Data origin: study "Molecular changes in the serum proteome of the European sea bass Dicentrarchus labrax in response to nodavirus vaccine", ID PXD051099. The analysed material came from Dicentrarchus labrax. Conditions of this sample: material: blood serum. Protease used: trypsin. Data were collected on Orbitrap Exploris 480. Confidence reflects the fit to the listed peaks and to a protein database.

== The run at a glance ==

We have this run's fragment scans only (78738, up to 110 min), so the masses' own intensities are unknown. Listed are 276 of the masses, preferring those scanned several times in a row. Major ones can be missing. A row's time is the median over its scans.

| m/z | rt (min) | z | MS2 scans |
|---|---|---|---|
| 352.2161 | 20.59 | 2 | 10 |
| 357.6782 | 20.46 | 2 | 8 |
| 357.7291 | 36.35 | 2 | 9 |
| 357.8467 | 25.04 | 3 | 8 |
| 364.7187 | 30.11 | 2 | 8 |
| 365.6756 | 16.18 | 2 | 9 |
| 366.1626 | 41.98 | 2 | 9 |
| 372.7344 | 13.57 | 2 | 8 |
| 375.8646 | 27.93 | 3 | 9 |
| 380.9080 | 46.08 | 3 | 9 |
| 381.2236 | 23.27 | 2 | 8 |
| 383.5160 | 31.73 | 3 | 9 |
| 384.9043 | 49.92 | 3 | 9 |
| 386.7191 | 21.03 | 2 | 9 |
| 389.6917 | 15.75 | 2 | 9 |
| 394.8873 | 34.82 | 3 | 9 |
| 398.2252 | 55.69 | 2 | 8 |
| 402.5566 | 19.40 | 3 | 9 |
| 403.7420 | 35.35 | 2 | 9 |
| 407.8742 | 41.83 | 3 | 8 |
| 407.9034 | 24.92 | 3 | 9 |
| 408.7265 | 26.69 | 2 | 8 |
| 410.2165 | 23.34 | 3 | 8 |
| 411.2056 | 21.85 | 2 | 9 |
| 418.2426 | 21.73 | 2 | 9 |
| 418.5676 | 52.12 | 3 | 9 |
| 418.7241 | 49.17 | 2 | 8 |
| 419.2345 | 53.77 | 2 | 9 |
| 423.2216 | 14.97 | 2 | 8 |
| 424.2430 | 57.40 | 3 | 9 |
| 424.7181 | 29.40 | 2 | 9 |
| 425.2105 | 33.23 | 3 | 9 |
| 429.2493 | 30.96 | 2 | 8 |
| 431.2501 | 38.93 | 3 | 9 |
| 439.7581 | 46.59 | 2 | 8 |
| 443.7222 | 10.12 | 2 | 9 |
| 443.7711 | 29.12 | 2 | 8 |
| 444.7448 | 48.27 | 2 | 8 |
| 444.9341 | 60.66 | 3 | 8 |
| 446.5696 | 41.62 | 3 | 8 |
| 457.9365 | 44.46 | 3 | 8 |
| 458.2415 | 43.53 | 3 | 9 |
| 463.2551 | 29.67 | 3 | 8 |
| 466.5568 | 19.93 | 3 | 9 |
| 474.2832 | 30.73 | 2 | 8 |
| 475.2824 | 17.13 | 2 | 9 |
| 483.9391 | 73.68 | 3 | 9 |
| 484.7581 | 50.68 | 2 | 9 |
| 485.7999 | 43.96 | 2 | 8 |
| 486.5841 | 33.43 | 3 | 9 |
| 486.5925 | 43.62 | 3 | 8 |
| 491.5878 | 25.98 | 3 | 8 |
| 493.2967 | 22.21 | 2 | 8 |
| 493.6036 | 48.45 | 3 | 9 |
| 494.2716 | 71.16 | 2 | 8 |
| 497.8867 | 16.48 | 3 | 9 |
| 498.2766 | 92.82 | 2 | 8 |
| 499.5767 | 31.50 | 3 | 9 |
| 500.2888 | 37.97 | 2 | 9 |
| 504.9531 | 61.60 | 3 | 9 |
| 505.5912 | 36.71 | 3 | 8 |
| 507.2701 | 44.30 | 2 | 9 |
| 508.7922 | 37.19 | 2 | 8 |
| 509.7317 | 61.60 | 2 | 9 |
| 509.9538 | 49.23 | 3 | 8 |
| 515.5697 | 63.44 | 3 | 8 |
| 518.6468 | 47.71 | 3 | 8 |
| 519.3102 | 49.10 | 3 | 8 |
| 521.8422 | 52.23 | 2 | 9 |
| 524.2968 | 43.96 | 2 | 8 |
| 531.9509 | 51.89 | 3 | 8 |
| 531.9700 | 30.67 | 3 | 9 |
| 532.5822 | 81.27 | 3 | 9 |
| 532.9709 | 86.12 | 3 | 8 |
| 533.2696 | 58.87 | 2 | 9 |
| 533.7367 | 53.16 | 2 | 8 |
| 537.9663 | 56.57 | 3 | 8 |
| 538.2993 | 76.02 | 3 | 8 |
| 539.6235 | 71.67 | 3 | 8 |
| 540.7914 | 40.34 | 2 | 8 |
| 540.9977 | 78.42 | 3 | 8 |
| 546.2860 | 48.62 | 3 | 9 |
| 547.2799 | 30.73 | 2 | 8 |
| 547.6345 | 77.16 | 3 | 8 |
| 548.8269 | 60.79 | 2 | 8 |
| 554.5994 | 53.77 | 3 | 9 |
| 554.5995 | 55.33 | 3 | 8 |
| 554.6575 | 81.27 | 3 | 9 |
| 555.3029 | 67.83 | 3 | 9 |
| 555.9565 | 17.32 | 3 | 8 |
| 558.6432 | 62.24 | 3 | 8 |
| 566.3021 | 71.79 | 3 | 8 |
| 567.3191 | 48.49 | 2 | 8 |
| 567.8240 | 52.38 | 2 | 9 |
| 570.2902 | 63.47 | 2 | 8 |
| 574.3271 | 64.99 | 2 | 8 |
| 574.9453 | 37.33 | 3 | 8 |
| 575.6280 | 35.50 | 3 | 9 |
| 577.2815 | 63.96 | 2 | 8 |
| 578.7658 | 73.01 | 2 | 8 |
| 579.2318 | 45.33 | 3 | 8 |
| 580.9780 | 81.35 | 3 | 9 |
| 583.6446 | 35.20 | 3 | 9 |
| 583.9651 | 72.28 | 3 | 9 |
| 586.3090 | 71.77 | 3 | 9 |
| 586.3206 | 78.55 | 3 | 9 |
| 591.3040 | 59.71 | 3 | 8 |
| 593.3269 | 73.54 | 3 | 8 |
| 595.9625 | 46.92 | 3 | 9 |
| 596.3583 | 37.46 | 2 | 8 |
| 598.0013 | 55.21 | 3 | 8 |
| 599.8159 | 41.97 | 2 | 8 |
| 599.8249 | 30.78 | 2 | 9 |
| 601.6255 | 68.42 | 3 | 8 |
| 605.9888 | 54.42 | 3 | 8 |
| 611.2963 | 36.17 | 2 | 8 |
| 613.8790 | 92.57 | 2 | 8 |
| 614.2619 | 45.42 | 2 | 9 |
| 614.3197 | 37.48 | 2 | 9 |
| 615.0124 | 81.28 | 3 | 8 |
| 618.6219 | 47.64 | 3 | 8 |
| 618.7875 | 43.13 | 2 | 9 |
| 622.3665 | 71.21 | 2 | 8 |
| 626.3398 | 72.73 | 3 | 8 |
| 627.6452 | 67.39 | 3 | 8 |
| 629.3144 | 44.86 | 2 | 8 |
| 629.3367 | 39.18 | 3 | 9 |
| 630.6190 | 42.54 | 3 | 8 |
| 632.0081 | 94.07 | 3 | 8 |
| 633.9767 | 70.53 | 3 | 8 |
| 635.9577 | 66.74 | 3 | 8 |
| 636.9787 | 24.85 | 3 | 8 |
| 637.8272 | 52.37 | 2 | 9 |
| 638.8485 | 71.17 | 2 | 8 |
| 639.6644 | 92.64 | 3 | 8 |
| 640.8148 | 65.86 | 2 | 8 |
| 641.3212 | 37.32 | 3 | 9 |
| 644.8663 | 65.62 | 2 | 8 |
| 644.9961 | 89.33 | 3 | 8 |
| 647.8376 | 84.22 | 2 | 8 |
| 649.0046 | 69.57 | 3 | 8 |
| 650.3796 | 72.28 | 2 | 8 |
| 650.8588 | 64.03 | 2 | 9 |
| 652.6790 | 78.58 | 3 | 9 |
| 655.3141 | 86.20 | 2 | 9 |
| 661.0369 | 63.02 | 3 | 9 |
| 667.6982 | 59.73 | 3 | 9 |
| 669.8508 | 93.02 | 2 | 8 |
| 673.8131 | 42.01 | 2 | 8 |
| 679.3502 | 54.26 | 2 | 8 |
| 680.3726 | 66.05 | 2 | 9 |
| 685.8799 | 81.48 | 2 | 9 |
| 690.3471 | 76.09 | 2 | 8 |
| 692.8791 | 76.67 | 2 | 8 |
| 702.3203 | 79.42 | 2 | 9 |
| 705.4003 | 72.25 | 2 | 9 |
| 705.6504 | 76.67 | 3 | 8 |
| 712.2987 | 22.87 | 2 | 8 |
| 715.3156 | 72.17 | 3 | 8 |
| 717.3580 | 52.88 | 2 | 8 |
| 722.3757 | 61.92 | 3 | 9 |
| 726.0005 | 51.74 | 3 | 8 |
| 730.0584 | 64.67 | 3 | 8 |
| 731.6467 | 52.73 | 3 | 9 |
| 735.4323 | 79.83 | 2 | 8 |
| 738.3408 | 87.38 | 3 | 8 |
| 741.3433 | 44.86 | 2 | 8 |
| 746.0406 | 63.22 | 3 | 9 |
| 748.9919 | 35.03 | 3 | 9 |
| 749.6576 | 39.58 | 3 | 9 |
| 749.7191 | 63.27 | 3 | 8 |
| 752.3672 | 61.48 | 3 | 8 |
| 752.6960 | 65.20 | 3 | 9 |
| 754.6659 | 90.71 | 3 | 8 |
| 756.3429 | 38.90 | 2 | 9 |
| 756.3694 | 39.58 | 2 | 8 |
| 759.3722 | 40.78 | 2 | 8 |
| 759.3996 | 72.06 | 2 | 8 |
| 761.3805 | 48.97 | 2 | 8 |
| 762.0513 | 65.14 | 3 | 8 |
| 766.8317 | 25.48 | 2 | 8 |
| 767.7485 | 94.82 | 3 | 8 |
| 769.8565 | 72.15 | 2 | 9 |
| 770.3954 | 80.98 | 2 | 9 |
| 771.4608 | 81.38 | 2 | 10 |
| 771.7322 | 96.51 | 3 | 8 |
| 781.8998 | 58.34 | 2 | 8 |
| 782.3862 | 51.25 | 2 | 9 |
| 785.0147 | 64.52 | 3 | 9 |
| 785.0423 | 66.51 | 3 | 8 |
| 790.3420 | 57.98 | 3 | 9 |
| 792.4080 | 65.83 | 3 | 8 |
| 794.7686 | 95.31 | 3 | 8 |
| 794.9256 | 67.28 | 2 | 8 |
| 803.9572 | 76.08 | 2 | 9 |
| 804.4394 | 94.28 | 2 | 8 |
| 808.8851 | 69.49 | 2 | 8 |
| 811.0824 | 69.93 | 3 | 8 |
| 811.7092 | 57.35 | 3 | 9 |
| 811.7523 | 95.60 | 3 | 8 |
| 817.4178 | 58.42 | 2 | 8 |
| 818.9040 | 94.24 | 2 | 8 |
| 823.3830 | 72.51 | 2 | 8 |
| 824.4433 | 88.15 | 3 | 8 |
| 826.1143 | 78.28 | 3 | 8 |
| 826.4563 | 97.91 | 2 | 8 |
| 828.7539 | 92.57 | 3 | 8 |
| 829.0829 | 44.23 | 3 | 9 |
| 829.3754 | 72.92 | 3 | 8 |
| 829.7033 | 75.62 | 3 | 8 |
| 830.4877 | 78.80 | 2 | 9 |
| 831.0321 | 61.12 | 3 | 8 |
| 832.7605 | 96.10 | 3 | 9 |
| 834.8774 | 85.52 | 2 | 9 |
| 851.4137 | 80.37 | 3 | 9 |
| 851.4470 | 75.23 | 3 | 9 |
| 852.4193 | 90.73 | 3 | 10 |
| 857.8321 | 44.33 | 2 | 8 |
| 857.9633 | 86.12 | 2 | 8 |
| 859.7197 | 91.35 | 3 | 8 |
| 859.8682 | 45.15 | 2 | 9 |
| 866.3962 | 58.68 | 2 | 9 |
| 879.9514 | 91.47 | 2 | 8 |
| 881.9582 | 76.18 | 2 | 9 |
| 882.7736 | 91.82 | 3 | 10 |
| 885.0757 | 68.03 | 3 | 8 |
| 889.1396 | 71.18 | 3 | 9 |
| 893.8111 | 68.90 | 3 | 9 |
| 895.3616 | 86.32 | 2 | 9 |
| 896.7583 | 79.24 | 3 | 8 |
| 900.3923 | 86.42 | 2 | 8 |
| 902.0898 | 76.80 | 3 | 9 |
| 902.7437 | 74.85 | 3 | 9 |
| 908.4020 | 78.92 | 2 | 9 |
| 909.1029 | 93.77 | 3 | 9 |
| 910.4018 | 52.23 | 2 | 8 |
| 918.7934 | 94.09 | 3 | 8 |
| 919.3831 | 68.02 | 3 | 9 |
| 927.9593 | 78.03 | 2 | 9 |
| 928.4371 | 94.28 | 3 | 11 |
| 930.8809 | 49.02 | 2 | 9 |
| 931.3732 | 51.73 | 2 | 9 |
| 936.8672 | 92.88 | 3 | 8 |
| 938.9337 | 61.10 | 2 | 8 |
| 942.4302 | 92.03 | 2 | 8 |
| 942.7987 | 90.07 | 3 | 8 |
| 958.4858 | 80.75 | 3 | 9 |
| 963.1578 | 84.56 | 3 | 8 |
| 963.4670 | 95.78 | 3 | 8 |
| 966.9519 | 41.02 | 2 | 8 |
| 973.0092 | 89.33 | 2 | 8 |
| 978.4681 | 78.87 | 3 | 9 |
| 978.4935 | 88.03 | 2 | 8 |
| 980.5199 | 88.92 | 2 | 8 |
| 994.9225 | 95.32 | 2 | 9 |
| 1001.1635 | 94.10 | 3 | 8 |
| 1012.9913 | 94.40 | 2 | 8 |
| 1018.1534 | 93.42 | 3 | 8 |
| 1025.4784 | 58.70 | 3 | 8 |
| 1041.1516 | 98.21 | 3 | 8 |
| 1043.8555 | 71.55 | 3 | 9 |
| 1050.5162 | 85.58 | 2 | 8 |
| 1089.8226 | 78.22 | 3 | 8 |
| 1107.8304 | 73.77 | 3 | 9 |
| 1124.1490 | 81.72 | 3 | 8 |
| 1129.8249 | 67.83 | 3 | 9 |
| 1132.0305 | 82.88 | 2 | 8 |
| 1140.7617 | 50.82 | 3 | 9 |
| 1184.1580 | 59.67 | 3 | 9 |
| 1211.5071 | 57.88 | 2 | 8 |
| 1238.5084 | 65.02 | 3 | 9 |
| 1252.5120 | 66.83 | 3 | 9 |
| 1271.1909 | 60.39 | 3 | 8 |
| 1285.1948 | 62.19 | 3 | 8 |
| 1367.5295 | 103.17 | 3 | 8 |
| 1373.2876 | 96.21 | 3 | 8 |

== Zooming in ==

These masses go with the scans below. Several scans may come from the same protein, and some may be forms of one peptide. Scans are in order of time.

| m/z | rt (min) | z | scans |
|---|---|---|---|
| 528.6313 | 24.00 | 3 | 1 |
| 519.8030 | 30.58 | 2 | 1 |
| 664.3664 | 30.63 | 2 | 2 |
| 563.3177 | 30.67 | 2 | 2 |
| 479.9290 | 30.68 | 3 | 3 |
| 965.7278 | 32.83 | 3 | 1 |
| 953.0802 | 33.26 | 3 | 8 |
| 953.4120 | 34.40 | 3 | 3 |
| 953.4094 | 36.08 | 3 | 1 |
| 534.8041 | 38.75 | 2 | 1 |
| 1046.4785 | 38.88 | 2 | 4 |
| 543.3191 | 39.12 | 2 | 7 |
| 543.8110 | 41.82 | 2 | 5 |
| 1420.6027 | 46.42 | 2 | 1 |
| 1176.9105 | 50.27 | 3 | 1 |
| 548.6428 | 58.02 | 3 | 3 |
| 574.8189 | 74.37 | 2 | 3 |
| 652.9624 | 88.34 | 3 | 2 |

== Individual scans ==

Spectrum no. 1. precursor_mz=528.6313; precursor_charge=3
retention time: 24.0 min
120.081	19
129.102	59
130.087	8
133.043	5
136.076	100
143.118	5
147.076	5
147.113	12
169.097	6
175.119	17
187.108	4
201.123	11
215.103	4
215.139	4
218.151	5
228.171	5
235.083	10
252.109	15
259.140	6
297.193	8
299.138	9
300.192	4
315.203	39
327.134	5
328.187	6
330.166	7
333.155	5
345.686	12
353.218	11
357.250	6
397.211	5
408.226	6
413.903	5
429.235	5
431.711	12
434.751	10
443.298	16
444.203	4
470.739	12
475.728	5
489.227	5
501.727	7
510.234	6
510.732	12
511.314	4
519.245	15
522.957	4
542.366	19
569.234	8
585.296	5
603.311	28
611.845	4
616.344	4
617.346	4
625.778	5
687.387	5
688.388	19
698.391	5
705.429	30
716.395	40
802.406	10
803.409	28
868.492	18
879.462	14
Fragment matches: 147.113 is y1 | 218.151 is y2 | 315.203 is y3 | 443.298 is y4 | 542.366 is y5 | 705.429 is y6 | 353.218 is y6++ | 868.492 is y7 | 434.751 is y7++ | 603.311 is b7 | 716.395 is b8 | 879.462 is b9 | 129.102 is y1-H2O | 130.087 is y1-NH3 | 201.123 is y2-NH3 | 297.193 is y3-H2O | 169.097 is b2-NH3 | 120.081 is b3-H2O++ | 585.296 is b7-H2O | 698.391 is b8-H2O | 522.957 is parent-NH3+++ | 228.171 is internal VK | 299.138 is internal YY-CO | 327.134 is internal YY | 136.076 is imm Y
Top hit: KGATTSGLYYVKPAK (confidence 0.99)

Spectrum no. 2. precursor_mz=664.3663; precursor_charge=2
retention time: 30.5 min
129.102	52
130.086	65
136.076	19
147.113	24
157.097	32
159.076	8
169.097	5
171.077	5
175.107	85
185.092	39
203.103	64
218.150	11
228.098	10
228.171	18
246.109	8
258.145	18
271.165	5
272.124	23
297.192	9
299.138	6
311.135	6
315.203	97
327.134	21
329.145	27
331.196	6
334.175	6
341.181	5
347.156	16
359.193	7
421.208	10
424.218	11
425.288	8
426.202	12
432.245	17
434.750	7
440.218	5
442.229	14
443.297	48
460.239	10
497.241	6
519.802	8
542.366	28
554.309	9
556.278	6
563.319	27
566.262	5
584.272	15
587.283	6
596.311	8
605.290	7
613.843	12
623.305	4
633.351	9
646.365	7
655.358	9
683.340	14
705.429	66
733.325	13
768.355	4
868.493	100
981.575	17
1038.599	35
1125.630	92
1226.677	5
Relative to scan 1, the neutral mass is about 256.15 Da lighter. Recurring here: scan 1's y1, y2, y3, y4, y5, y6, y7 and y7++. Moved by the same mass: that scan's b7 to 347.156 (b4 here), b8 to 460.239 (b5 here), b9 to 623.305 (b6 here).
Fragment matches: 147.113 is y1 | 218.150 is y2 | 315.203 is y3 | 443.297 is y4 | 542.366 is y5 | 705.429 is y6 | 868.493 is y7 | 434.750 is y7++ | 981.575 is y8 | 1038.599 is y9 | 519.802 is y9++ | 1125.630 is y10 | 563.319 is y10++ | 1226.677 is y11 | 613.843 is y11++ | 203.103 is b2 | 347.156 is b4 | 460.239 is b5 | 623.305 is b6 | 129.102 is y1-H2O | 130.086 is y1-NH3 | 297.192 is y3-H2O | 425.288 is y4-H2O | 554.309 is y10-H2O++ | 185.092 is b2-H2O | 272.124 is b3-H2O | 329.145 is b4-H2O | 442.229 is b5-H2O | 605.290 is b6-H2O | 768.355 is b7-H2O | 175.107 is a2 | 432.245 is a5 | 655.358 is parent-H2O++ | 169.097 is internal PA | 228.098 is internal TSG-H2O | 228.171 is internal VK | 246.109 is internal TSG | 258.145 is internal SGL | 299.138 is internal YY-CO | 327.134 is internal YY | 334.175 is internal GLY | 359.193 is internal TSGL | 421.208 is internal SGLY | 426.202 is internal YYV | 440.218 is internal LYY | 497.241 is internal GLYY | 136.076 is imm Y
Top hit: TTSGLYYVKPAK (confidence 0.99)

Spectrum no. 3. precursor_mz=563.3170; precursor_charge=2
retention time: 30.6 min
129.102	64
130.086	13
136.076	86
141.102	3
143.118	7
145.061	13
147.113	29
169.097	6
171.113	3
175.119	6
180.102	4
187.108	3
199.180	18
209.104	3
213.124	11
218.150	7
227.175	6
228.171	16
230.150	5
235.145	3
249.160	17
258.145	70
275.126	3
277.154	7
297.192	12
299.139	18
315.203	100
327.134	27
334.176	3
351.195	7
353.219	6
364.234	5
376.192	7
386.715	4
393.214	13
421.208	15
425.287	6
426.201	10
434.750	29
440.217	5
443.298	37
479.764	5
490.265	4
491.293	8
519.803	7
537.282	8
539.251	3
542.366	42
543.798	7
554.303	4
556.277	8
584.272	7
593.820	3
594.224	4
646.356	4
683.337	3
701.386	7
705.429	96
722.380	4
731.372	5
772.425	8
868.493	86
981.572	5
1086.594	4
Relative to scan 2, this peptide measures about 202.10 Da lighter. Recurring here: that scan's y3, y4, y5, y6, y7, y7++, y8 and y9++. Moved by the same mass: that scan's b4 to 145.061 (b2 here), b5 to 258.145 (b3 here), b6 to 421.208 (b4 here).
Fragment matches: 147.113 is y1 | 218.150 is y2 | 315.203 is y3 | 443.298 is y4 | 542.366 is y5 | 705.429 is y6 | 353.219 is y6++ | 868.493 is y7 | 434.750 is y7++ | 981.572 is y8 | 491.293 is y8++ | 519.803 is y9++ | 145.061 is b2 | 258.145 is b3 | 421.208 is b4 | 584.272 is b5 | 683.337 is b6 | 490.265 is b9++ | 129.102 is y1-H2O | 130.086 is y1-NH3 | 297.192 is y3-H2O | 425.287 is y4-H2O | 230.150 is a3 | 393.214 is a4 | 556.277 is a5 | 141.102 is internal PA-CO | 143.118 is internal GL-CO | 169.097 is internal PA | 171.113 is internal GL | 228.171 is internal VK | 249.160 is internal LY-CO | 277.154 is internal LY | 299.139 is internal YY-CO | 327.134 is internal YY | 334.176 is internal GLY | 426.201 is internal YYV | 440.217 is internal LYY | 136.076 is imm Y
Top hit: SGLYYVKPAK (confidence 0.99)

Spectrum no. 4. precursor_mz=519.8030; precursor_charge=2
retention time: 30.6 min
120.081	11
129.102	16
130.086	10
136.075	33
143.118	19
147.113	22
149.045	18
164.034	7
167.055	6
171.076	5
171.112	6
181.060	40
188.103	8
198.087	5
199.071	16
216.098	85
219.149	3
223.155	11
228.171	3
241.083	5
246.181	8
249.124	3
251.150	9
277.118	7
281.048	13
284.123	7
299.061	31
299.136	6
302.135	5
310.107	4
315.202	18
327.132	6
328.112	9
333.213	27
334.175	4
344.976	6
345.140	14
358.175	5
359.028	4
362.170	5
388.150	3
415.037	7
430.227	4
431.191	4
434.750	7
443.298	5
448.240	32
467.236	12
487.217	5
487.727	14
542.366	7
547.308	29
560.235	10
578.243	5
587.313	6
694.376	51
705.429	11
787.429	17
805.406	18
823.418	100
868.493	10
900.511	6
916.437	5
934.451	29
Relative to scan 3, the neutral mass is about 87.03 Da lighter. Recurring here: that scan's y1, y3, y4, y5, y6, y7 and y7++. Shifted by that mass: that scan's b3 to 171.112 (b2 here), b4 to 334.175 (b3 here).
Fragment matches: 147.113 is y1 | 315.202 is y3 | 443.298 is y4 | 542.366 is y5 | 705.429 is y6 | 868.493 is y7 | 434.750 is y7++ | 171.112 is b2 | 334.175 is b3 | 129.102 is y1-H2O | 130.086 is y1-NH3 | 143.118 is a2 | 136.075 is imm Y
Top hit: GLYYVKPAK (confidence 0.90)

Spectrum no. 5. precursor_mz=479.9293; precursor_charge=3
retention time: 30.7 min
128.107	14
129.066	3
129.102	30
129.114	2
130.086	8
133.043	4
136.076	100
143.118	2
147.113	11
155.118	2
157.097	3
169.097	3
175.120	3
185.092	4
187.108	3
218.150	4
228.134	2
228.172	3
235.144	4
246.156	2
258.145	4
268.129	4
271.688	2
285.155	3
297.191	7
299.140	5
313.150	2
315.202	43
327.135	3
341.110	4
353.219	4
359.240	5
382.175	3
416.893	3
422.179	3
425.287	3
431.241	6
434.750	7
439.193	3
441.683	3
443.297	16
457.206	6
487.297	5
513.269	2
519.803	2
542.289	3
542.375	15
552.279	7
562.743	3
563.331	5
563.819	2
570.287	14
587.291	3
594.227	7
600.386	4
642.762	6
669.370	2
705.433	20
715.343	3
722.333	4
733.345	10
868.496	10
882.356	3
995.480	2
Fragment matches: 147.113 is y1 | 218.150 is y2 | 315.202 is y3 | 443.297 is y4 | 271.688 is y5++ | 705.433 is y6 | 353.219 is y6++ | 868.496 is y7 | 434.750 is y7++ | 519.803 is y9++ | 129.066 is b2 | 313.150 is b4 | 457.206 is b6 | 570.287 is b7 | 733.345 is b8 | 995.480 is b10 | 129.102 is y1-H2O | 130.086 is y1-NH3 | 297.191 is y3-H2O | 425.287 is y4-H2O | 382.175 is b5-H2O | 439.193 is b6-H2O | 552.279 is b7-H2O | 715.343 is b8-H2O | 285.155 is a4 | 157.097 is internal T[-18.0106]T-CO | 169.097 is internal PA | 185.092 is internal T[-18.0106]T | 228.172 is internal VK | 258.145 is internal SGL | 299.140 is internal YY-CO | 327.135 is internal YY | 136.076 is imm Y
Top hit: GAT[-18.0106]TSGLYYVKPAK (confidence 0.30) / GATT[-18.0106]SGLYYVKPAK (confidence 0.30) / GATTS[-18.0106]GLYYVKPAK (confidence 0.30)

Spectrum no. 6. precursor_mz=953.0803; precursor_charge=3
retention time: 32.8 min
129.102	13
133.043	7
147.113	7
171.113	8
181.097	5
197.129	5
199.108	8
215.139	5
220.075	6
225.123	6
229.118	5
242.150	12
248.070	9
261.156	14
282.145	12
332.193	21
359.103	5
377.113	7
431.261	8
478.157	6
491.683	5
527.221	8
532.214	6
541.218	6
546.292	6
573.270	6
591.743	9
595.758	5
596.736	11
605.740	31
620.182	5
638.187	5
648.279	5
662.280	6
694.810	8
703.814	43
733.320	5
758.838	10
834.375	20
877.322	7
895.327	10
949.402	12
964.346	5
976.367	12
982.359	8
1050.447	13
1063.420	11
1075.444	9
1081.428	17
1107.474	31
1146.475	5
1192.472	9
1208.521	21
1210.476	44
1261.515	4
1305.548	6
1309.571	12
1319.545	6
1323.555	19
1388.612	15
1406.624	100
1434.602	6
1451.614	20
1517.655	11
Fragment matches: 147.113 is y1 | 261.156 is y2 | 332.193 is y3 | 431.261 is y4 | 546.292 is y5 | 834.375 is y7 | 949.402 is y8 | 1050.447 is y9 | 1107.474 is y10 | 1208.521 is y11 | 1309.571 is y12 | 1406.624 is y13 | 703.814 is y13++ | 248.070 is b2 | 377.113 is b3 | 478.157 is b4 | 638.187 is b5 | 895.327 is b7 | 982.359 is b8 | 491.683 is b8++ | 1081.428 is b9 | 541.218 is b9++ | 1210.476 is b10 | 605.740 is b10++ | 1323.555 is b11 | 662.280 is b11++ | 1451.614 is b12 | 129.102 is y1-H2O | 595.758 is y11-H2O++ | 1388.612 is y13-H2O | 694.810 is y13-H2O++ | 1517.655 is y14-NH3 | 758.838 is y14-H2O++ | 359.103 is b3-H2O | 620.182 is b5-H2O | 877.322 is b7-H2O | 964.346 is b8-H2O | 1063.420 is b9-H2O | 532.214 is b9-H2O++ | 596.736 is b10-H2O++ | 1305.548 is b11-H2O | 133.043 is a1 | 220.075 is a2 | 171.113 is internal VA | 181.097 is internal PT-H2O | 199.108 is internal PT | 229.118 is internal VE | 242.150 is internal IQ
Top hit: C[+57.0215]SETC[+57.0215]KESVEIQPTTGTDC[+57.0215]QDVANK (confidence 0.99)

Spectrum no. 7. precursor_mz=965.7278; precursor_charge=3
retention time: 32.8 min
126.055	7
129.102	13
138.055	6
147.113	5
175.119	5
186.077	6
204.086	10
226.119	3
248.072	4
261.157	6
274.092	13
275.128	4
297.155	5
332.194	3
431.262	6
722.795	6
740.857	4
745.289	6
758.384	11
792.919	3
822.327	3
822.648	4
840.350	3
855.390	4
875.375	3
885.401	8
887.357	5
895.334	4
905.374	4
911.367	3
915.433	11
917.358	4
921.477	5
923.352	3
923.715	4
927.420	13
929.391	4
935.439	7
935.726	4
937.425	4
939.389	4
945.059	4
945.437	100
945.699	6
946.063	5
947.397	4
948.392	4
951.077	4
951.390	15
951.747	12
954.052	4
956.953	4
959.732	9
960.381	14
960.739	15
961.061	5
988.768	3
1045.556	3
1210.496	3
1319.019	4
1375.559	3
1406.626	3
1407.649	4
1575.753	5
Fragment matches: 147.113 is y1 | 261.157 is y2 | 332.194 is y3 | 431.262 is y4 | 1406.626 is y13 | 248.072 is b2 | 895.334 is b7 | 745.289 is b12++ | 129.102 is y1-H2O | 959.732 is parent-H2O+++
Top hit: C[+57.0215]SETC[+57.0215]KESVEIQPTTGTDC[+57.0215]QDVANK plus a calcium ion in place of two protons (+37.947 Da), site not determined (confidence 0.40)

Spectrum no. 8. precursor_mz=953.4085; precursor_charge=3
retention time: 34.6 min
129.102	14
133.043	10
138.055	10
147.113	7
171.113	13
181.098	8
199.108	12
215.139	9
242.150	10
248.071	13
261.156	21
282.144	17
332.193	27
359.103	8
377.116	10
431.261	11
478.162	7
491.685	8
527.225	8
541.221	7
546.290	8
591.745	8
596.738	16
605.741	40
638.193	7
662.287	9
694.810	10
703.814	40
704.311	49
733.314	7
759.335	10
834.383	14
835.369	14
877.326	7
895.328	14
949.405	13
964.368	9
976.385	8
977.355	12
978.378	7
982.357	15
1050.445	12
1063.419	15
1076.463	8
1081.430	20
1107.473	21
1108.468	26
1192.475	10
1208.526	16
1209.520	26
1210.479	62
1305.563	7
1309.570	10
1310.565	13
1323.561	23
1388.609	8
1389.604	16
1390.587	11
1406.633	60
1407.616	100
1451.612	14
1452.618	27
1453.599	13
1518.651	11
Relative to scan 6, the neutral mass is about 0.98 Da heavier. Shared peaks include that scan's y7, y8, y9, y10, y11, y12, y13 and y13++. Moved by the same mass: scan 6's b12 to 1452.618.
Fragment matches: 147.113 is y1 | 261.156 is y2 | 332.193 is y3 | 431.261 is y4 | 546.290 is y5 | 834.383 is y7 | 949.405 is y8 | 1050.445 is y9 | 1107.473 is y10 | 1208.526 is y11 | 1309.570 is y12 | 1406.633 is y13 | 703.814 is y13++ | 248.071 is b2 | 377.116 is b3 | 478.162 is b4 | 638.193 is b5 | 895.328 is b7 | 982.357 is b8 | 491.685 is b8++ | 1081.430 is b9 | 541.221 is b9++ | 1210.479 is b10 | 605.741 is b10++ | 1323.561 is b11 | 662.287 is b11++ | 1452.618 is b12 | 129.102 is y1-H2O | 1388.609 is y13-H2O | 1389.604 is y13-NH3 | 694.810 is y13-H2O++ | 1518.651 is y14-NH3 | 759.335 is y14-H2O++ | 359.103 is b3-H2O | 877.326 is b7-H2O | 964.368 is b8-H2O | 1063.419 is b9-H2O | 1192.475 is b10-H2O | 596.738 is b10-H2O++ | 1305.563 is b11-H2O | 133.043 is a1 | 171.113 is internal VA | 181.098 is internal PT-H2O | 199.108 is internal PT | 704.311 is y13++ 13C | 1108.468 is y10 13C | 1310.565 is y12 13C
Top hit: C[+57.0215]SETC[+57.0215]KESVEIQ[+0.9840]PTTGTDC[+57.0215]QDVANK (confidence 0.55) / C[+57.0215]SETC[+57.0215]KESVEIQPTTGTDC[+57.0215]QDVANK isolated at M+1 (confidence 0.05)

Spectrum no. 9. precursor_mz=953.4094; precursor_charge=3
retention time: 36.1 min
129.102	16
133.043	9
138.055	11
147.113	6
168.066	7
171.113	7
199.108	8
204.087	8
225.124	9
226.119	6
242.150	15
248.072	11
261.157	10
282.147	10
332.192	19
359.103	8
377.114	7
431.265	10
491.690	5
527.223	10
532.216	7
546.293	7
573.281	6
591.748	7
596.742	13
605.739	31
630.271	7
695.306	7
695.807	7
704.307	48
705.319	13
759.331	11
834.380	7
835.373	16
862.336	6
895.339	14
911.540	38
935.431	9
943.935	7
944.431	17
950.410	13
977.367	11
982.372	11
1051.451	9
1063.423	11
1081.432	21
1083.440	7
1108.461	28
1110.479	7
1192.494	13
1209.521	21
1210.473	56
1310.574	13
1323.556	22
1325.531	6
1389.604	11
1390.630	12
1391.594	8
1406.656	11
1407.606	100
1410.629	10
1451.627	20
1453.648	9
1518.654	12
Against scan 6, this peptide measures about 0.99 Da heavier. Shared peaks include that scan's b10++, b11, b12, y1, y2, y3, y4 and y5. Moved by the same mass: scan 6's y7 to 835.373, y8 to 950.410, y9 to 1051.451, y10 to 1108.461, y11 to 1209.521.
Fragment matches: 147.113 is y1 | 261.157 is y2 | 332.192 is y3 | 431.265 is y4 | 546.293 is y5 | 835.373 is y7 | 950.410 is y8 | 1051.451 is y9 | 1108.461 is y10 | 1209.521 is y11 | 1310.574 is y12 | 1407.606 is y13 | 704.307 is y13++ | 248.072 is b2 | 377.114 is b3 | 895.339 is b7 | 982.372 is b8 | 491.690 is b8++ | 1081.432 is b9 | 1210.473 is b10 | 605.739 is b10++ | 1323.556 is b11 | 1451.627 is b12 | 129.102 is y1-H2O | 1192.494 is y11-NH3 | 1389.604 is y13-H2O | 695.306 is y13-H2O++ | 695.807 is y13-NH3++ | 1518.654 is y14-NH3 | 759.331 is y14-H2O++ | 359.103 is b3-H2O | 1063.423 is b9-H2O | 532.216 is b9-H2O++ | 596.742 is b10-H2O++ | 1083.440 is b19-H2O++ | 133.043 is a1 | 171.113 is internal VA | 199.108 is internal PT | 226.119 is internal QP | 242.150 is internal IQ
Top hit: C[+57.0215]SETC[+57.0215]KESVEIQPTTGTDC[+57.0215]Q[+0.9840]DVANK (confidence 0.98)

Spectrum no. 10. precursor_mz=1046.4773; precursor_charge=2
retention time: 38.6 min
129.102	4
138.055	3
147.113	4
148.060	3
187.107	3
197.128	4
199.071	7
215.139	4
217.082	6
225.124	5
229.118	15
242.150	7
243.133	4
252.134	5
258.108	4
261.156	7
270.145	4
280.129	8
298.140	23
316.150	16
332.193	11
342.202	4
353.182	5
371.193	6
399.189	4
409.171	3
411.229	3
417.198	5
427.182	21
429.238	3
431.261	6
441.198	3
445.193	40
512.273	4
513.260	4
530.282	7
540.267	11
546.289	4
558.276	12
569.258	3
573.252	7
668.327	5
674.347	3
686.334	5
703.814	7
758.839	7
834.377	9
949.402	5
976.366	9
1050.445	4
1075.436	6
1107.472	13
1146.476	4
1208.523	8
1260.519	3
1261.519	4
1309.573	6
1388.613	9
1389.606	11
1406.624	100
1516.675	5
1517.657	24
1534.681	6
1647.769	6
Compared with scan 6, this peptide measures about 765.28 Da lighter. Shared peaks include that scan's y7, y8, y9, y10, y11, y12, y13 and y13++. Shifted by that mass: that scan's b8 to 217.082 (b2 here), b9 to 316.150 (b3 here), b10 to 445.193 (b4 here), b11 to 558.276 (b5 here), b12 to 686.334 (b6 here).
Fragment matches: 147.113 is y1 | 261.156 is y2 | 332.193 is y3 | 431.261 is y4 | 546.289 is y5 | 674.347 is y6 | 834.377 is y7 | 949.402 is y8 | 1050.445 is y9 | 1107.472 is y10 | 1208.523 is y11 | 1309.573 is y12 | 1406.624 is y13 | 703.814 is y13++ | 1534.681 is y14 | 1647.769 is y15 | 217.082 is b2 | 316.150 is b3 | 445.193 is b4 | 558.276 is b5 | 686.334 is b6 | 129.102 is y1-H2O | 1388.613 is y13-H2O | 1389.606 is y13-NH3 | 1516.675 is y14-H2O | 1517.657 is y14-NH3 | 758.839 is y14-H2O++ | 199.071 is b2-H2O | 298.140 is b3-H2O | 427.182 is b4-H2O | 540.267 is b5-H2O | 668.327 is b6-H2O | 417.198 is a4 | 530.282 is a5 | 187.107 is internal SV | 215.139 is internal EI-CO | 225.124 is internal EI-H2O | 229.118 is internal VE | 242.150 is internal IQ | 243.133 is internal EI | 342.202 is internal VEI | 353.182 is internal EIQ-H2O | 371.193 is internal EIQ | 573.252 is internal PTTGTD
Top hit: ESVEIQPTTGTDC[+57.0215]QDVANK (confidence 0.99)

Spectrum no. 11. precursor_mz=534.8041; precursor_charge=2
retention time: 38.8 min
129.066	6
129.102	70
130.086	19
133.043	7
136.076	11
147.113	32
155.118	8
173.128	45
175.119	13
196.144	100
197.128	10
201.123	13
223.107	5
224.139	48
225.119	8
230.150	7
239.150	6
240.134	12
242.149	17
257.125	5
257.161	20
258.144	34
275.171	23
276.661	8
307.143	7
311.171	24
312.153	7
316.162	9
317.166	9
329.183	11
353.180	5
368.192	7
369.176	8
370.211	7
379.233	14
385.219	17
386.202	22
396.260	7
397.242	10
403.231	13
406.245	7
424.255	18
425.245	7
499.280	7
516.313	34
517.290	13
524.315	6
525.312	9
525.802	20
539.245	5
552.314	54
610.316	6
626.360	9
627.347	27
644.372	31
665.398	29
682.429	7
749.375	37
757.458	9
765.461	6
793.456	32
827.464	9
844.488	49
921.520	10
Fragment matches: 147.113 is y1 | 275.171 is y2 | 403.231 is y3 | 516.313 is y4 | 644.372 is y5 | 757.458 is y6 | 379.233 is y6++ | 844.488 is y7 | 225.119 is b2 | 312.153 is b3 | 425.245 is b4 | 129.102 is y1-H2O | 130.086 is y1-NH3 | 257.161 is y2-H2O | 258.144 is y2-NH3 | 385.219 is y3-H2O | 386.202 is y3-NH3 | 499.280 is y4-NH3 | 627.347 is y5-NH3 | 827.464 is y7-NH3 | 197.128 is a2 | 397.242 is a4 | 525.802 is parent-H2O++ | 311.171 is internal SIQ-H2O | 329.183 is internal SIQ | 370.211 is internal QLQ
Top hit: [-17.0265]-QLSIQLQQK (confidence 0.99)

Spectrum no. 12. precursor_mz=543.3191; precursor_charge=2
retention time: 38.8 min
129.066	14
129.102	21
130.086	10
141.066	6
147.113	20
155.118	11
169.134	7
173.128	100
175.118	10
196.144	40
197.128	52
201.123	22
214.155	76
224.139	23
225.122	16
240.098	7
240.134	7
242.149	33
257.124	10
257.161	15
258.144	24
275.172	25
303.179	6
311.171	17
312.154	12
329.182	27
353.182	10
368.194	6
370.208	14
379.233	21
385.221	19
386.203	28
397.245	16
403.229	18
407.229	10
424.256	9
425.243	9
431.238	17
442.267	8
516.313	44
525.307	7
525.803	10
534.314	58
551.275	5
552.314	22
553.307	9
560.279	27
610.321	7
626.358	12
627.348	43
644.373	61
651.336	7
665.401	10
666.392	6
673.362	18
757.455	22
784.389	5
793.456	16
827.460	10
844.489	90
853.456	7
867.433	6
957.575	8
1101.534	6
Relative to scan 11, this peptide measures about 17.03 Da heavier. Recurring here: that scan's y1, y2, y3, y4, y5, y6, y6++ and y7. Moved by the same mass: scan 11's b2 to 242.149, b3 to 329.182, b4 to 442.267.
Fragment matches: 147.113 is y1 | 275.172 is y2 | 403.229 is y3 | 516.313 is y4 | 644.373 is y5 | 757.455 is y6 | 379.233 is y6++ | 844.489 is y7 | 957.575 is y8 | 242.149 is b2 | 329.182 is b3 | 442.267 is b4 | 129.102 is y1-H2O | 130.086 is y1-NH3 | 257.161 is y2-H2O | 258.144 is y2-NH3 | 385.221 is y3-H2O | 386.203 is y3-NH3 | 627.348 is y5-NH3 | 827.460 is y7-NH3 | 224.139 is b2-H2O | 225.122 is b2-NH3 | 311.171 is b3-H2O | 312.154 is b3-NH3 | 424.256 is b4-H2O | 425.243 is b4-NH3 | 552.314 is b5-H2O | 665.401 is b6-H2O | 793.456 is b7-H2O | 214.155 is a2 | 534.314 is parent-H2O++ | 173.128 is internal LS-CO | 201.123 is internal LS | 257.124 is internal QQ | 370.208 is internal QLQ
Top hit: QLSIQLQQK (confidence 0.99)

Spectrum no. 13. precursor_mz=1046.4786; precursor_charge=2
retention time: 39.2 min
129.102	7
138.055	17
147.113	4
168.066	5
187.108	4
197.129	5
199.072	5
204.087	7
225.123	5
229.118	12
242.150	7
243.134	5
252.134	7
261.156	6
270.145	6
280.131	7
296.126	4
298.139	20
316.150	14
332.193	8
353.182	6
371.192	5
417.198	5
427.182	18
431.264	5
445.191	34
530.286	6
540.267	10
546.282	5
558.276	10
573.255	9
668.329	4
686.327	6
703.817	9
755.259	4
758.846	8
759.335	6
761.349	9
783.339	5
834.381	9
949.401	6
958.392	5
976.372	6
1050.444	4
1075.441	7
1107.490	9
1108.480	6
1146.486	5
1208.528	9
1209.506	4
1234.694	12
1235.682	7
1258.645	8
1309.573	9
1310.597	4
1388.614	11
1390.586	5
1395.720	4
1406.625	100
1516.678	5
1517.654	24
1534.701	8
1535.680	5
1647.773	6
Same precursor as scan 10. Recurring here: that scan's y9, y10, y11, y12, y13, y13++, y14 and y15.
Fragment matches: 147.113 is y1 | 261.156 is y2 | 332.193 is y3 | 431.264 is y4 | 546.282 is y5 | 834.381 is y7 | 949.401 is y8 | 1050.444 is y9 | 1107.490 is y10 | 1208.528 is y11 | 1309.573 is y12 | 1406.625 is y13 | 703.817 is y13++ | 1534.701 is y14 | 1647.773 is y15 | 316.150 is b3 | 445.191 is b4 | 558.276 is b5 | 686.327 is b6 | 129.102 is y1-H2O | 1388.614 is y13-H2O | 1516.678 is y14-H2O | 1517.654 is y14-NH3 | 758.846 is y14-H2O++ | 759.335 is y14-NH3++ | 199.072 is b2-H2O | 298.139 is b3-H2O | 427.182 is b4-H2O | 540.267 is b5-H2O | 668.329 is b6-H2O | 417.198 is a4 | 530.286 is a5 | 187.108 is internal SV | 225.123 is internal EI-H2O | 229.118 is internal VE | 242.150 is internal IQ | 243.134 is internal EI | 353.182 is internal EIQ-H2O | 371.192 is internal EIQ | 573.255 is internal PTTGTD
Top hit: ESVEIQPTTGTDC[+57.0215]QDVANK (confidence 0.99)

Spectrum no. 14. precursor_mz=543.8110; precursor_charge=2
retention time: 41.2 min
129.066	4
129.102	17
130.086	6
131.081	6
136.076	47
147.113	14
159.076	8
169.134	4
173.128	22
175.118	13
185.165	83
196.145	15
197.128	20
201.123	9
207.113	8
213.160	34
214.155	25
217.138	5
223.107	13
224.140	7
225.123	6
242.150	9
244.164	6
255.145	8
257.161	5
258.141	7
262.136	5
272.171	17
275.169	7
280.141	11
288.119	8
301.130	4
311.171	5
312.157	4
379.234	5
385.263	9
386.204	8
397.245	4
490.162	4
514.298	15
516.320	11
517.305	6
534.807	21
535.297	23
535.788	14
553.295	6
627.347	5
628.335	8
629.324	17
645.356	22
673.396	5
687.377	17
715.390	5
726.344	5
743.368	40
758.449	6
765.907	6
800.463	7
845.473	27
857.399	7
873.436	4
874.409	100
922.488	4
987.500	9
Relative to scan 12, the neutral mass is about 0.98 Da heavier. The peaks in common include that scan's b2, y1 and y2. Shifted by that mass: scan 12's y5 to 645.356, y7 to 845.473.
Fragment matches: 147.113 is y1 | 275.169 is y2 | 645.356 is y5 | 845.473 is y7 | 242.150 is b2 | 129.102 is y1-H2O | 130.086 is y1-NH3 | 257.161 is y2-H2O | 258.141 is y2-NH3 | 386.204 is y3-H2O | 628.335 is y5-NH3 | 224.140 is b2-H2O | 225.123 is b2-NH3 | 311.171 is b3-H2O | 312.157 is b3-NH3 | 553.295 is b5-NH3 | 214.155 is a2 | 534.807 is parent-H2O++ | 535.297 is parent-NH3++
Top hit: QLSIQLQ[+0.9840]QK (confidence 0.65) / QLSIQ[+0.9840]LQQK (confidence 0.30)

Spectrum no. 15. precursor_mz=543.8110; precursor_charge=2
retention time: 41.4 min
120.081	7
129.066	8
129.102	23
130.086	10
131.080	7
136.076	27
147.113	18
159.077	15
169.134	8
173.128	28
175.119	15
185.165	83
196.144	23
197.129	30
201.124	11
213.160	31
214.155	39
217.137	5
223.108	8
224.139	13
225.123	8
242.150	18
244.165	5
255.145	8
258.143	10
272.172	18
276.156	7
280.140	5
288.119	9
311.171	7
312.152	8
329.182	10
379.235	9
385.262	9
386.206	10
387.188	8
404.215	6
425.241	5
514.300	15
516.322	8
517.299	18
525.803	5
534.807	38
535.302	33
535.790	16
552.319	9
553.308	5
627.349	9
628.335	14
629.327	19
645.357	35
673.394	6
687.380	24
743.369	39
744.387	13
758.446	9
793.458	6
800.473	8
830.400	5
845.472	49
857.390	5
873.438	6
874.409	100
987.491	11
Against scan 12, the neutral mass is about 0.98 Da heavier. The peaks in common include that scan's b2, b3 and y1. Shifted by that mass: scan 12's y2 to 276.156, y3 to 404.215, y4 to 517.299, y5 to 645.357, y6 to 758.446.
Fragment matches: 147.113 is y1 | 276.156 is y2 | 404.215 is y3 | 517.299 is y4 | 645.357 is y5 | 758.446 is y6 | 845.472 is y7 | 242.150 is b2 | 329.182 is b3 | 129.102 is y1-H2O | 130.086 is y1-NH3 | 258.143 is y2-H2O | 386.206 is y3-H2O | 387.188 is y3-NH3 | 628.335 is y5-NH3 | 224.139 is b2-H2O | 225.123 is b2-NH3 | 311.171 is b3-H2O | 312.152 is b3-NH3 | 425.241 is b4-NH3 | 552.319 is b5-H2O | 793.458 is b7-H2O | 214.155 is a2 | 534.807 is parent-H2O++ | 535.302 is parent-NH3++
Top hit: QLSIQLQQ[+0.9840]K (confidence 0.99)

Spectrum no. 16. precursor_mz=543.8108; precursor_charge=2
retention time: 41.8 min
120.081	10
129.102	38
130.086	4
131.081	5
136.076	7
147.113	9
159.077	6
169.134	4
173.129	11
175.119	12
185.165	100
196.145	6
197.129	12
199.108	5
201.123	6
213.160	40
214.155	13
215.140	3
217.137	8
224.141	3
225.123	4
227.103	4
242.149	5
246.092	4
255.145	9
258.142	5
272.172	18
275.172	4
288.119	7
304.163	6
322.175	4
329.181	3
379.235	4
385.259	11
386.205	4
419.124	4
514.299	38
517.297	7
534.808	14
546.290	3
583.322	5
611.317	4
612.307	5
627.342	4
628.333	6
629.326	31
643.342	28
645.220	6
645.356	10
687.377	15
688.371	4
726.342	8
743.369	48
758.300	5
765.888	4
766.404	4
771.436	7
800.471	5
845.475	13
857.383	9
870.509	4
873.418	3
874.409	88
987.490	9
The same precursor as scan 15 and at about the same time. A modification may sit on another residue here, which would move the fragments between the two sites. Recurring here: that scan's b2, b3, y1, y4, y5 and y7.
Fragment matches: 147.113 is y1 | 275.172 is y2 | 517.297 is y4 | 645.356 is y5 | 845.475 is y7 | 242.149 is b2 | 329.181 is b3 | 129.102 is y1-H2O | 130.086 is y1-NH3 | 258.142 is y2-NH3 | 386.205 is y3-H2O | 628.333 is y5-NH3 | 224.141 is b2-H2O | 225.123 is b2-NH3 | 214.155 is a2 | 534.808 is parent-H2O++
Top hit: QLSIQLQ[+0.9840]QK (confidence 0.80) / QLSIQLQQ[+0.9840]K (confidence 0.05)

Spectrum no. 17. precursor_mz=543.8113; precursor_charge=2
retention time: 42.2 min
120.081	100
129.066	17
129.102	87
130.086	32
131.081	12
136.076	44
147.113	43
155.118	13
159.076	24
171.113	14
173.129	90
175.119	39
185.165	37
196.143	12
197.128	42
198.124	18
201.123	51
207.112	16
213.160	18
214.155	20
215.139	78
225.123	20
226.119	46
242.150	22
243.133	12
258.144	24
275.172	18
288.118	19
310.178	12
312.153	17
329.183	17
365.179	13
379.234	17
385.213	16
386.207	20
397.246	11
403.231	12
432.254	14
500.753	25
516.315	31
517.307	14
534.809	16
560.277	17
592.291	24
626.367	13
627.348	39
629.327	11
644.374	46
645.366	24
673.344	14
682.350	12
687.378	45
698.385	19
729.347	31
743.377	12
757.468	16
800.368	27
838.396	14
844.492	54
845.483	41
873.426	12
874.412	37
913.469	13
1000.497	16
Relative to scan 12, this peptide measures about 0.98 Da heavier. Shared peaks include that scan's y1, y2, y3, y4, y5, y6++ and y7. Moved by the same mass: that scan's b2 to 243.133.
Fragment matches: 147.113 is y1 | 275.172 is y2 | 403.231 is y3 | 516.315 is y4 | 644.374 is y5 | 379.234 is y6++ | 844.492 is y7 | 243.133 is b2 | 129.102 is y1-H2O | 130.086 is y1-NH3 | 258.144 is y2-NH3 | 386.207 is y3-NH3 | 627.348 is y5-NH3 | 225.123 is b2-H2O | 312.153 is b3-H2O | 215.139 is a2 | 534.809 is parent-H2O++ | 329.183 is internal SIQ
Top hit: Q[+0.9840]LSIQLQQK (confidence 0.95)

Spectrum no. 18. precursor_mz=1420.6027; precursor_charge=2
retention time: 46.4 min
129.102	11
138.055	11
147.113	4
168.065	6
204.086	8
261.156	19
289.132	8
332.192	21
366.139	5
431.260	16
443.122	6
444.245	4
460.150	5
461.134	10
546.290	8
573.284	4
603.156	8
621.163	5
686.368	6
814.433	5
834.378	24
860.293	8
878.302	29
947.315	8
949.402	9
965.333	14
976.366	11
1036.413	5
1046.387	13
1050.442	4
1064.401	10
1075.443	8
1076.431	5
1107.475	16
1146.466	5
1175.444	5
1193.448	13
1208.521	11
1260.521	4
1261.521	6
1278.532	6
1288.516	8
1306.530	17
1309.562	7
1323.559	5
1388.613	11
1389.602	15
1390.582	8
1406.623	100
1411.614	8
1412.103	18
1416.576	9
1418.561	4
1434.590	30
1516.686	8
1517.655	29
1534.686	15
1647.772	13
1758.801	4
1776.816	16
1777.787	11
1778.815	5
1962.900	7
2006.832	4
Against scan 6, this peptide measures about 17.03 Da lighter. Recurring here: scan 6's y5, y7, y8, y9, y10, y11, y12 and y13. Moved by the same mass: that scan's b4 to 461.134, b5 to 621.163, b7 to 878.302, b8 to 965.333, b9 to 1064.401.
Fragment matches: 147.113 is y1 | 261.156 is y2 | 332.192 is y3 | 431.260 is y4 | 546.290 is y5 | 834.378 is y7 | 949.402 is y8 | 1050.442 is y9 | 1107.475 is y10 | 1208.521 is y11 | 1309.562 is y12 | 1406.623 is y13 | 1534.686 is y14 | 1647.772 is y15 | 1776.816 is y16 | 1962.900 is y18 | 461.134 is b4 | 621.163 is b5 | 878.302 is b7 | 965.333 is b8 | 1064.401 is b9 | 1193.448 is b10 | 1306.530 is b11 | 1434.590 is b12 | 2006.832 is b18 | 129.102 is y1-H2O | 1388.613 is y13-H2O | 1389.602 is y13-NH3 | 1516.686 is y14-H2O | 1517.655 is y14-NH3 | 1758.801 is y16-H2O | 443.122 is b4-H2O | 603.156 is b5-H2O | 860.293 is b7-H2O | 947.315 is b8-H2O | 1046.387 is b9-H2O | 1175.444 is b10-H2O | 1288.516 is b11-H2O | 1416.576 is b12-H2O | 1036.413 is a9 | 1278.532 is a11 | 1411.614 is parent-H2O++ | 1412.103 is parent-NH3++ | 289.132 is internal C[+57.0215]K | 444.245 is internal KESV
Top hit: C[+39.9949]SETC[+57.0215]KESVEIQPTTGTDC[+57.0215]QDVANK (confidence 0.70)

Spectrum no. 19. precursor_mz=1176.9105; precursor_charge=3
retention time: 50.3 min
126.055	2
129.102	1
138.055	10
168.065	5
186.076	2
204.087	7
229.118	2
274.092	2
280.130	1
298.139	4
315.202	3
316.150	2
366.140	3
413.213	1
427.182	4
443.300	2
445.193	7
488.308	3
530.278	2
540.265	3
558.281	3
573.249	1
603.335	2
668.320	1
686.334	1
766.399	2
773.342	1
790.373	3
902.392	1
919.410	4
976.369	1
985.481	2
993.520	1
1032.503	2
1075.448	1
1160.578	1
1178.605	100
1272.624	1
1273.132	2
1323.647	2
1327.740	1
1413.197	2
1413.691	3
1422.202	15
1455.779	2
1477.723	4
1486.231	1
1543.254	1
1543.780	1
Relative to scan 13, this peptide measures about 1436.77 Da heavier. The peaks in common include that scan's b3, b4, b5 and b6. Moved by the same mass, divided by the ion's charge: that scan's y13++ to 1422.202 (y27++ here).
Fragment matches: 315.202 is y3 | 443.300 is y4 | 1327.740 is y12 | 1455.779 is y14 | 1272.624 is y24++ | 1422.202 is y27++ | 1486.231 is y28++ | 316.150 is b3 | 445.193 is b4 | 558.281 is b5 | 686.334 is b6 | 985.481 is b9 | 129.102 is y1-H2O | 1413.197 is y27-H2O++ | 1413.691 is y27-NH3++ | 1477.723 is y28-NH3++ | 298.139 is b3-H2O | 427.182 is b4-H2O | 540.265 is b5-H2O | 668.320 is b6-H2O | 573.249 is internal PTTGTD | 1273.132 is y24++ 13C
Top hit: ESVEIQPTTGTDC[+57.0215]QDVANKGATTSGLYYVKPAK (confidence 0.90)

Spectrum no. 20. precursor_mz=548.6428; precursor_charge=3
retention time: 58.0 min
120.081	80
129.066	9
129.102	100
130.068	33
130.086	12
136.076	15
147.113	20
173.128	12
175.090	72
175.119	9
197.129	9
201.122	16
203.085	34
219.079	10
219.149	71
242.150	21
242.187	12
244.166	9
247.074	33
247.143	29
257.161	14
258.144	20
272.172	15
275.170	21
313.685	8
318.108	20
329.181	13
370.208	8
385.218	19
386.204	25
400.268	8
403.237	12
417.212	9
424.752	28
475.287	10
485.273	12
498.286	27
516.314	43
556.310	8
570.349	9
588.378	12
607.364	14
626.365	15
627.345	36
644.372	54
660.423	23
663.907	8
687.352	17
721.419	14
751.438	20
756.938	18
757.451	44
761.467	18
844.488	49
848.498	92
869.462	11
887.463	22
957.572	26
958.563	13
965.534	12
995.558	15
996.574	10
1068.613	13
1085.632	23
Against scan 12, the neutral mass is about 558.28 Da heavier. Recurring here: scan 12's y1, y2, y4, y5, y6, y7 and y8. Shifted by that mass: that scan's b3 to 887.463 (b8 here).
Fragment matches: 147.113 is y1 | 275.170 is y2 | 516.314 is y4 | 644.372 is y5 | 757.451 is y6 | 844.488 is y7 | 957.572 is y8 | 1085.632 is y9 | 607.364 is y10++ | 663.907 is y11++ | 721.419 is y12++ | 756.938 is y13++ | 203.085 is b2 | 318.108 is b3 | 687.352 is b6 | 887.463 is b8 | 129.102 is y1-H2O | 130.086 is y1-NH3 | 257.161 is y2-H2O | 258.144 is y2-NH3 | 385.218 is y3-H2O | 386.204 is y3-NH3 | 627.345 is y5-NH3 | 1068.613 is y9-NH3 | 869.462 is b8-H2O | 175.090 is a2 | 173.128 is internal LS-CO | 201.122 is internal LS | 242.150 is internal QL | 242.187 is internal LK | 329.181 is internal QLS | 370.208 is internal QLQ | 485.273 is internal DLKQ
Top hit: MADLKQLSIQLQQK (confidence 0.99)

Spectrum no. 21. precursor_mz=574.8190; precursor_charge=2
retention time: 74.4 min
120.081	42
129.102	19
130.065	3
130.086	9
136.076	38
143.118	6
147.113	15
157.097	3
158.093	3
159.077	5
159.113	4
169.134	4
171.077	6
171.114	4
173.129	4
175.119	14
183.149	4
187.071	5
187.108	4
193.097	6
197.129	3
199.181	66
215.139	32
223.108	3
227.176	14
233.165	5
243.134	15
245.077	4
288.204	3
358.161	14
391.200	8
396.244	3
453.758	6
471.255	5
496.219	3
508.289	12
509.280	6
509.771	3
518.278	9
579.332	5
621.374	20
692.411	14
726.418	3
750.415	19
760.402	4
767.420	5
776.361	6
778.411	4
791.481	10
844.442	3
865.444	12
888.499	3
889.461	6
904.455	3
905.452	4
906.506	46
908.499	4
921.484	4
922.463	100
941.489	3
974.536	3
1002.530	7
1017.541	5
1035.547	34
Fragment matches: 147.113 is y1 | 579.332 is y4 | 692.411 is y5 | 791.481 is y6 | 396.244 is y6++ | 906.506 is y7 | 453.758 is y7++ | 1035.547 is y8 | 518.278 is y8++ | 243.134 is b2 | 358.161 is b3 | 726.418 is b6 | 1002.530 is b8 | 129.102 is y1-H2O | 130.086 is y1-NH3 | 888.499 is y7-H2O | 1017.541 is y8-H2O | 509.771 is y8-NH3++ | 215.139 is a2 | 974.536 is a8 | 120.081 is imm F
Top hit: LEDVLRFEK (confidence 0.99)

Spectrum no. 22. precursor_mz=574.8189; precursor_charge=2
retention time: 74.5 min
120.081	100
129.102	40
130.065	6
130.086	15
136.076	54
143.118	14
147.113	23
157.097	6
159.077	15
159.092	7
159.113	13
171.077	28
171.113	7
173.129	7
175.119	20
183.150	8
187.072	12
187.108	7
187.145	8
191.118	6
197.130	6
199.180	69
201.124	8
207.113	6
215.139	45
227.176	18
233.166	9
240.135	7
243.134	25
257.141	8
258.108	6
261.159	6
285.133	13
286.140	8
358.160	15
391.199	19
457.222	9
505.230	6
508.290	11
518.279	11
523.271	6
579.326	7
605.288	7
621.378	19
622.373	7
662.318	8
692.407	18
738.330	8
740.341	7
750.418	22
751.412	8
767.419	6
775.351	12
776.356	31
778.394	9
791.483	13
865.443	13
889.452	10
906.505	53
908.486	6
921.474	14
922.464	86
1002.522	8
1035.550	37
Same precursor as scan 21 and at about the same time. Shared peaks include scan 21's b8, y1, y4, y5, y6, y7, y8 and y8++.
Fragment matches: 147.113 is y1 | 579.326 is y4 | 692.407 is y5 | 791.483 is y6 | 906.505 is y7 | 1035.550 is y8 | 518.279 is y8++ | 243.134 is b2 | 358.160 is b3 | 457.222 is b4 | 1002.522 is b8 | 129.102 is y1-H2O | 130.086 is y1-NH3 | 215.139 is a2 | 120.081 is imm F
Top hit: LEDVLRFEK (confidence 0.99)

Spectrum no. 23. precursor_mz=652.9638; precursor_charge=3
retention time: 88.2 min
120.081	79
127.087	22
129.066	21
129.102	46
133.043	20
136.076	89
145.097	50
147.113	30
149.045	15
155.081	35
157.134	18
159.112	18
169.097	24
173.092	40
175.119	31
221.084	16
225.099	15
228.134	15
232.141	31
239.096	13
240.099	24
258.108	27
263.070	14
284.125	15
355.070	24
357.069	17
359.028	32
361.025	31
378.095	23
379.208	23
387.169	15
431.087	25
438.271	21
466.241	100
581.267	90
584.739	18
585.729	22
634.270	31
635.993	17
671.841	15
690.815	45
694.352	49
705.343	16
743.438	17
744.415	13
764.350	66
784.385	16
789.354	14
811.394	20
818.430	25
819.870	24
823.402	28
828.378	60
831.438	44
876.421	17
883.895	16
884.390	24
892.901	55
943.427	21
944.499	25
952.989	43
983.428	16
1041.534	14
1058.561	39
Fragment matches: none made
Top hit: unknown

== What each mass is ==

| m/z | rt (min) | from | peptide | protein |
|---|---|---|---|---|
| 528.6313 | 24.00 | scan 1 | KGATTSGLYYVKPAK | Fibrinogen gamma chain (A0A8C4IIX8) |
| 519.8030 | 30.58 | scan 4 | GLYYVKPAK | Fibrinogen gamma chain (A0A8C4IIX8) |
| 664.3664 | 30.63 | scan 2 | TTSGLYYVKPAK | Fibrinogen gamma chain (A0A8C4IIX8) |
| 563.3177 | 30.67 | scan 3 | SGLYYVKPAK | Fibrinogen gamma chain (A0A8C4IIX8) |
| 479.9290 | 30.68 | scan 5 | GAT[-18.0106]TSGLYYVKPAK (site uncertain) | Fibrinogen gamma chain (A0A8C4IIX8) |
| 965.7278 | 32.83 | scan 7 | C[+57.0215]SETC[+57.0215]KESVEIQPTTGTDC[+57.0215]QDVANK + a calcium ion in place of two protons (+37.947 Da) (site open) (only a guess) | Fibrinogen gamma chain (A0A8C4IIX8), if the peptide is right |
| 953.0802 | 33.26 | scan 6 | C[+57.0215]SETC[+57.0215]KESVEIQPTTGTDC[+57.0215]QDVANK | Fibrinogen gamma chain (A0A8C4IIX8) |
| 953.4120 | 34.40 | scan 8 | C[+57.0215]SETC[+57.0215]KESVEIQ[+0.9840]PTTGTDC[+57.0215]QDVANK (uncertain) | Fibrinogen gamma chain (A0A8C4IIX8), if the peptide is right |
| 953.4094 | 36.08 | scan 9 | C[+57.0215]SETC[+57.0215]KESVEIQPTTGTDC[+57.0215]Q[+0.9840]DVANK | Fibrinogen gamma chain (A0A8C4IIX8) |
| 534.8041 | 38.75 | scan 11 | [-17.0265]-QLSIQLQQK | Fibrinogen gamma chain (A0A8C4IIX8) |
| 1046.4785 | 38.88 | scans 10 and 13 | ESVEIQPTTGTDC[+57.0215]QDVANK | Fibrinogen gamma chain (A0A8C4IIX8) |
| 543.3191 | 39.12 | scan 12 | QLSIQLQQK | Fibrinogen gamma chain (A0A8C4IIX8) |
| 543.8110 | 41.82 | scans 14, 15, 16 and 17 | QLSIQLQQ[+0.9840]K | Fibrinogen gamma chain (A0A8C4IIX8) |
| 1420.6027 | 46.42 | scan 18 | C[+39.9949]SETC[+57.0215]KESVEIQPTTGTDC[+57.0215]QDVANK (uncertain) | Fibrinogen gamma chain (A0A8C4IIX8), if the peptide is right |
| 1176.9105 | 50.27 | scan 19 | ESVEIQPTTGTDC[+57.0215]QDVANKGATTSGLYYVKPAK | Fibrinogen gamma chain (A0A8C4IIX8) |
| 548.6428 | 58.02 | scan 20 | MADLKQLSIQLQQK | Fibrinogen gamma chain (A0A8C4IIX8) |
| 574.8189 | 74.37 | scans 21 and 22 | LEDVLRFEK | Fibrinogen gamma chain (A0A8C4IIX8) |
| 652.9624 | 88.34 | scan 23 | not assigned | - |

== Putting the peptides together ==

- Scans 1, 2, 3, 4, 5, 6, 9, 10, 11, 12, 13, 14, 15, 16, 17, 19, 20, 21 and 22: 11 peptides of Fibrinogen gamma chain (A0A8C4IIX8). These scans cover residues 110-118 and 141-193 of its 431 residues. Scans 7, 8 and 18 may belong here too.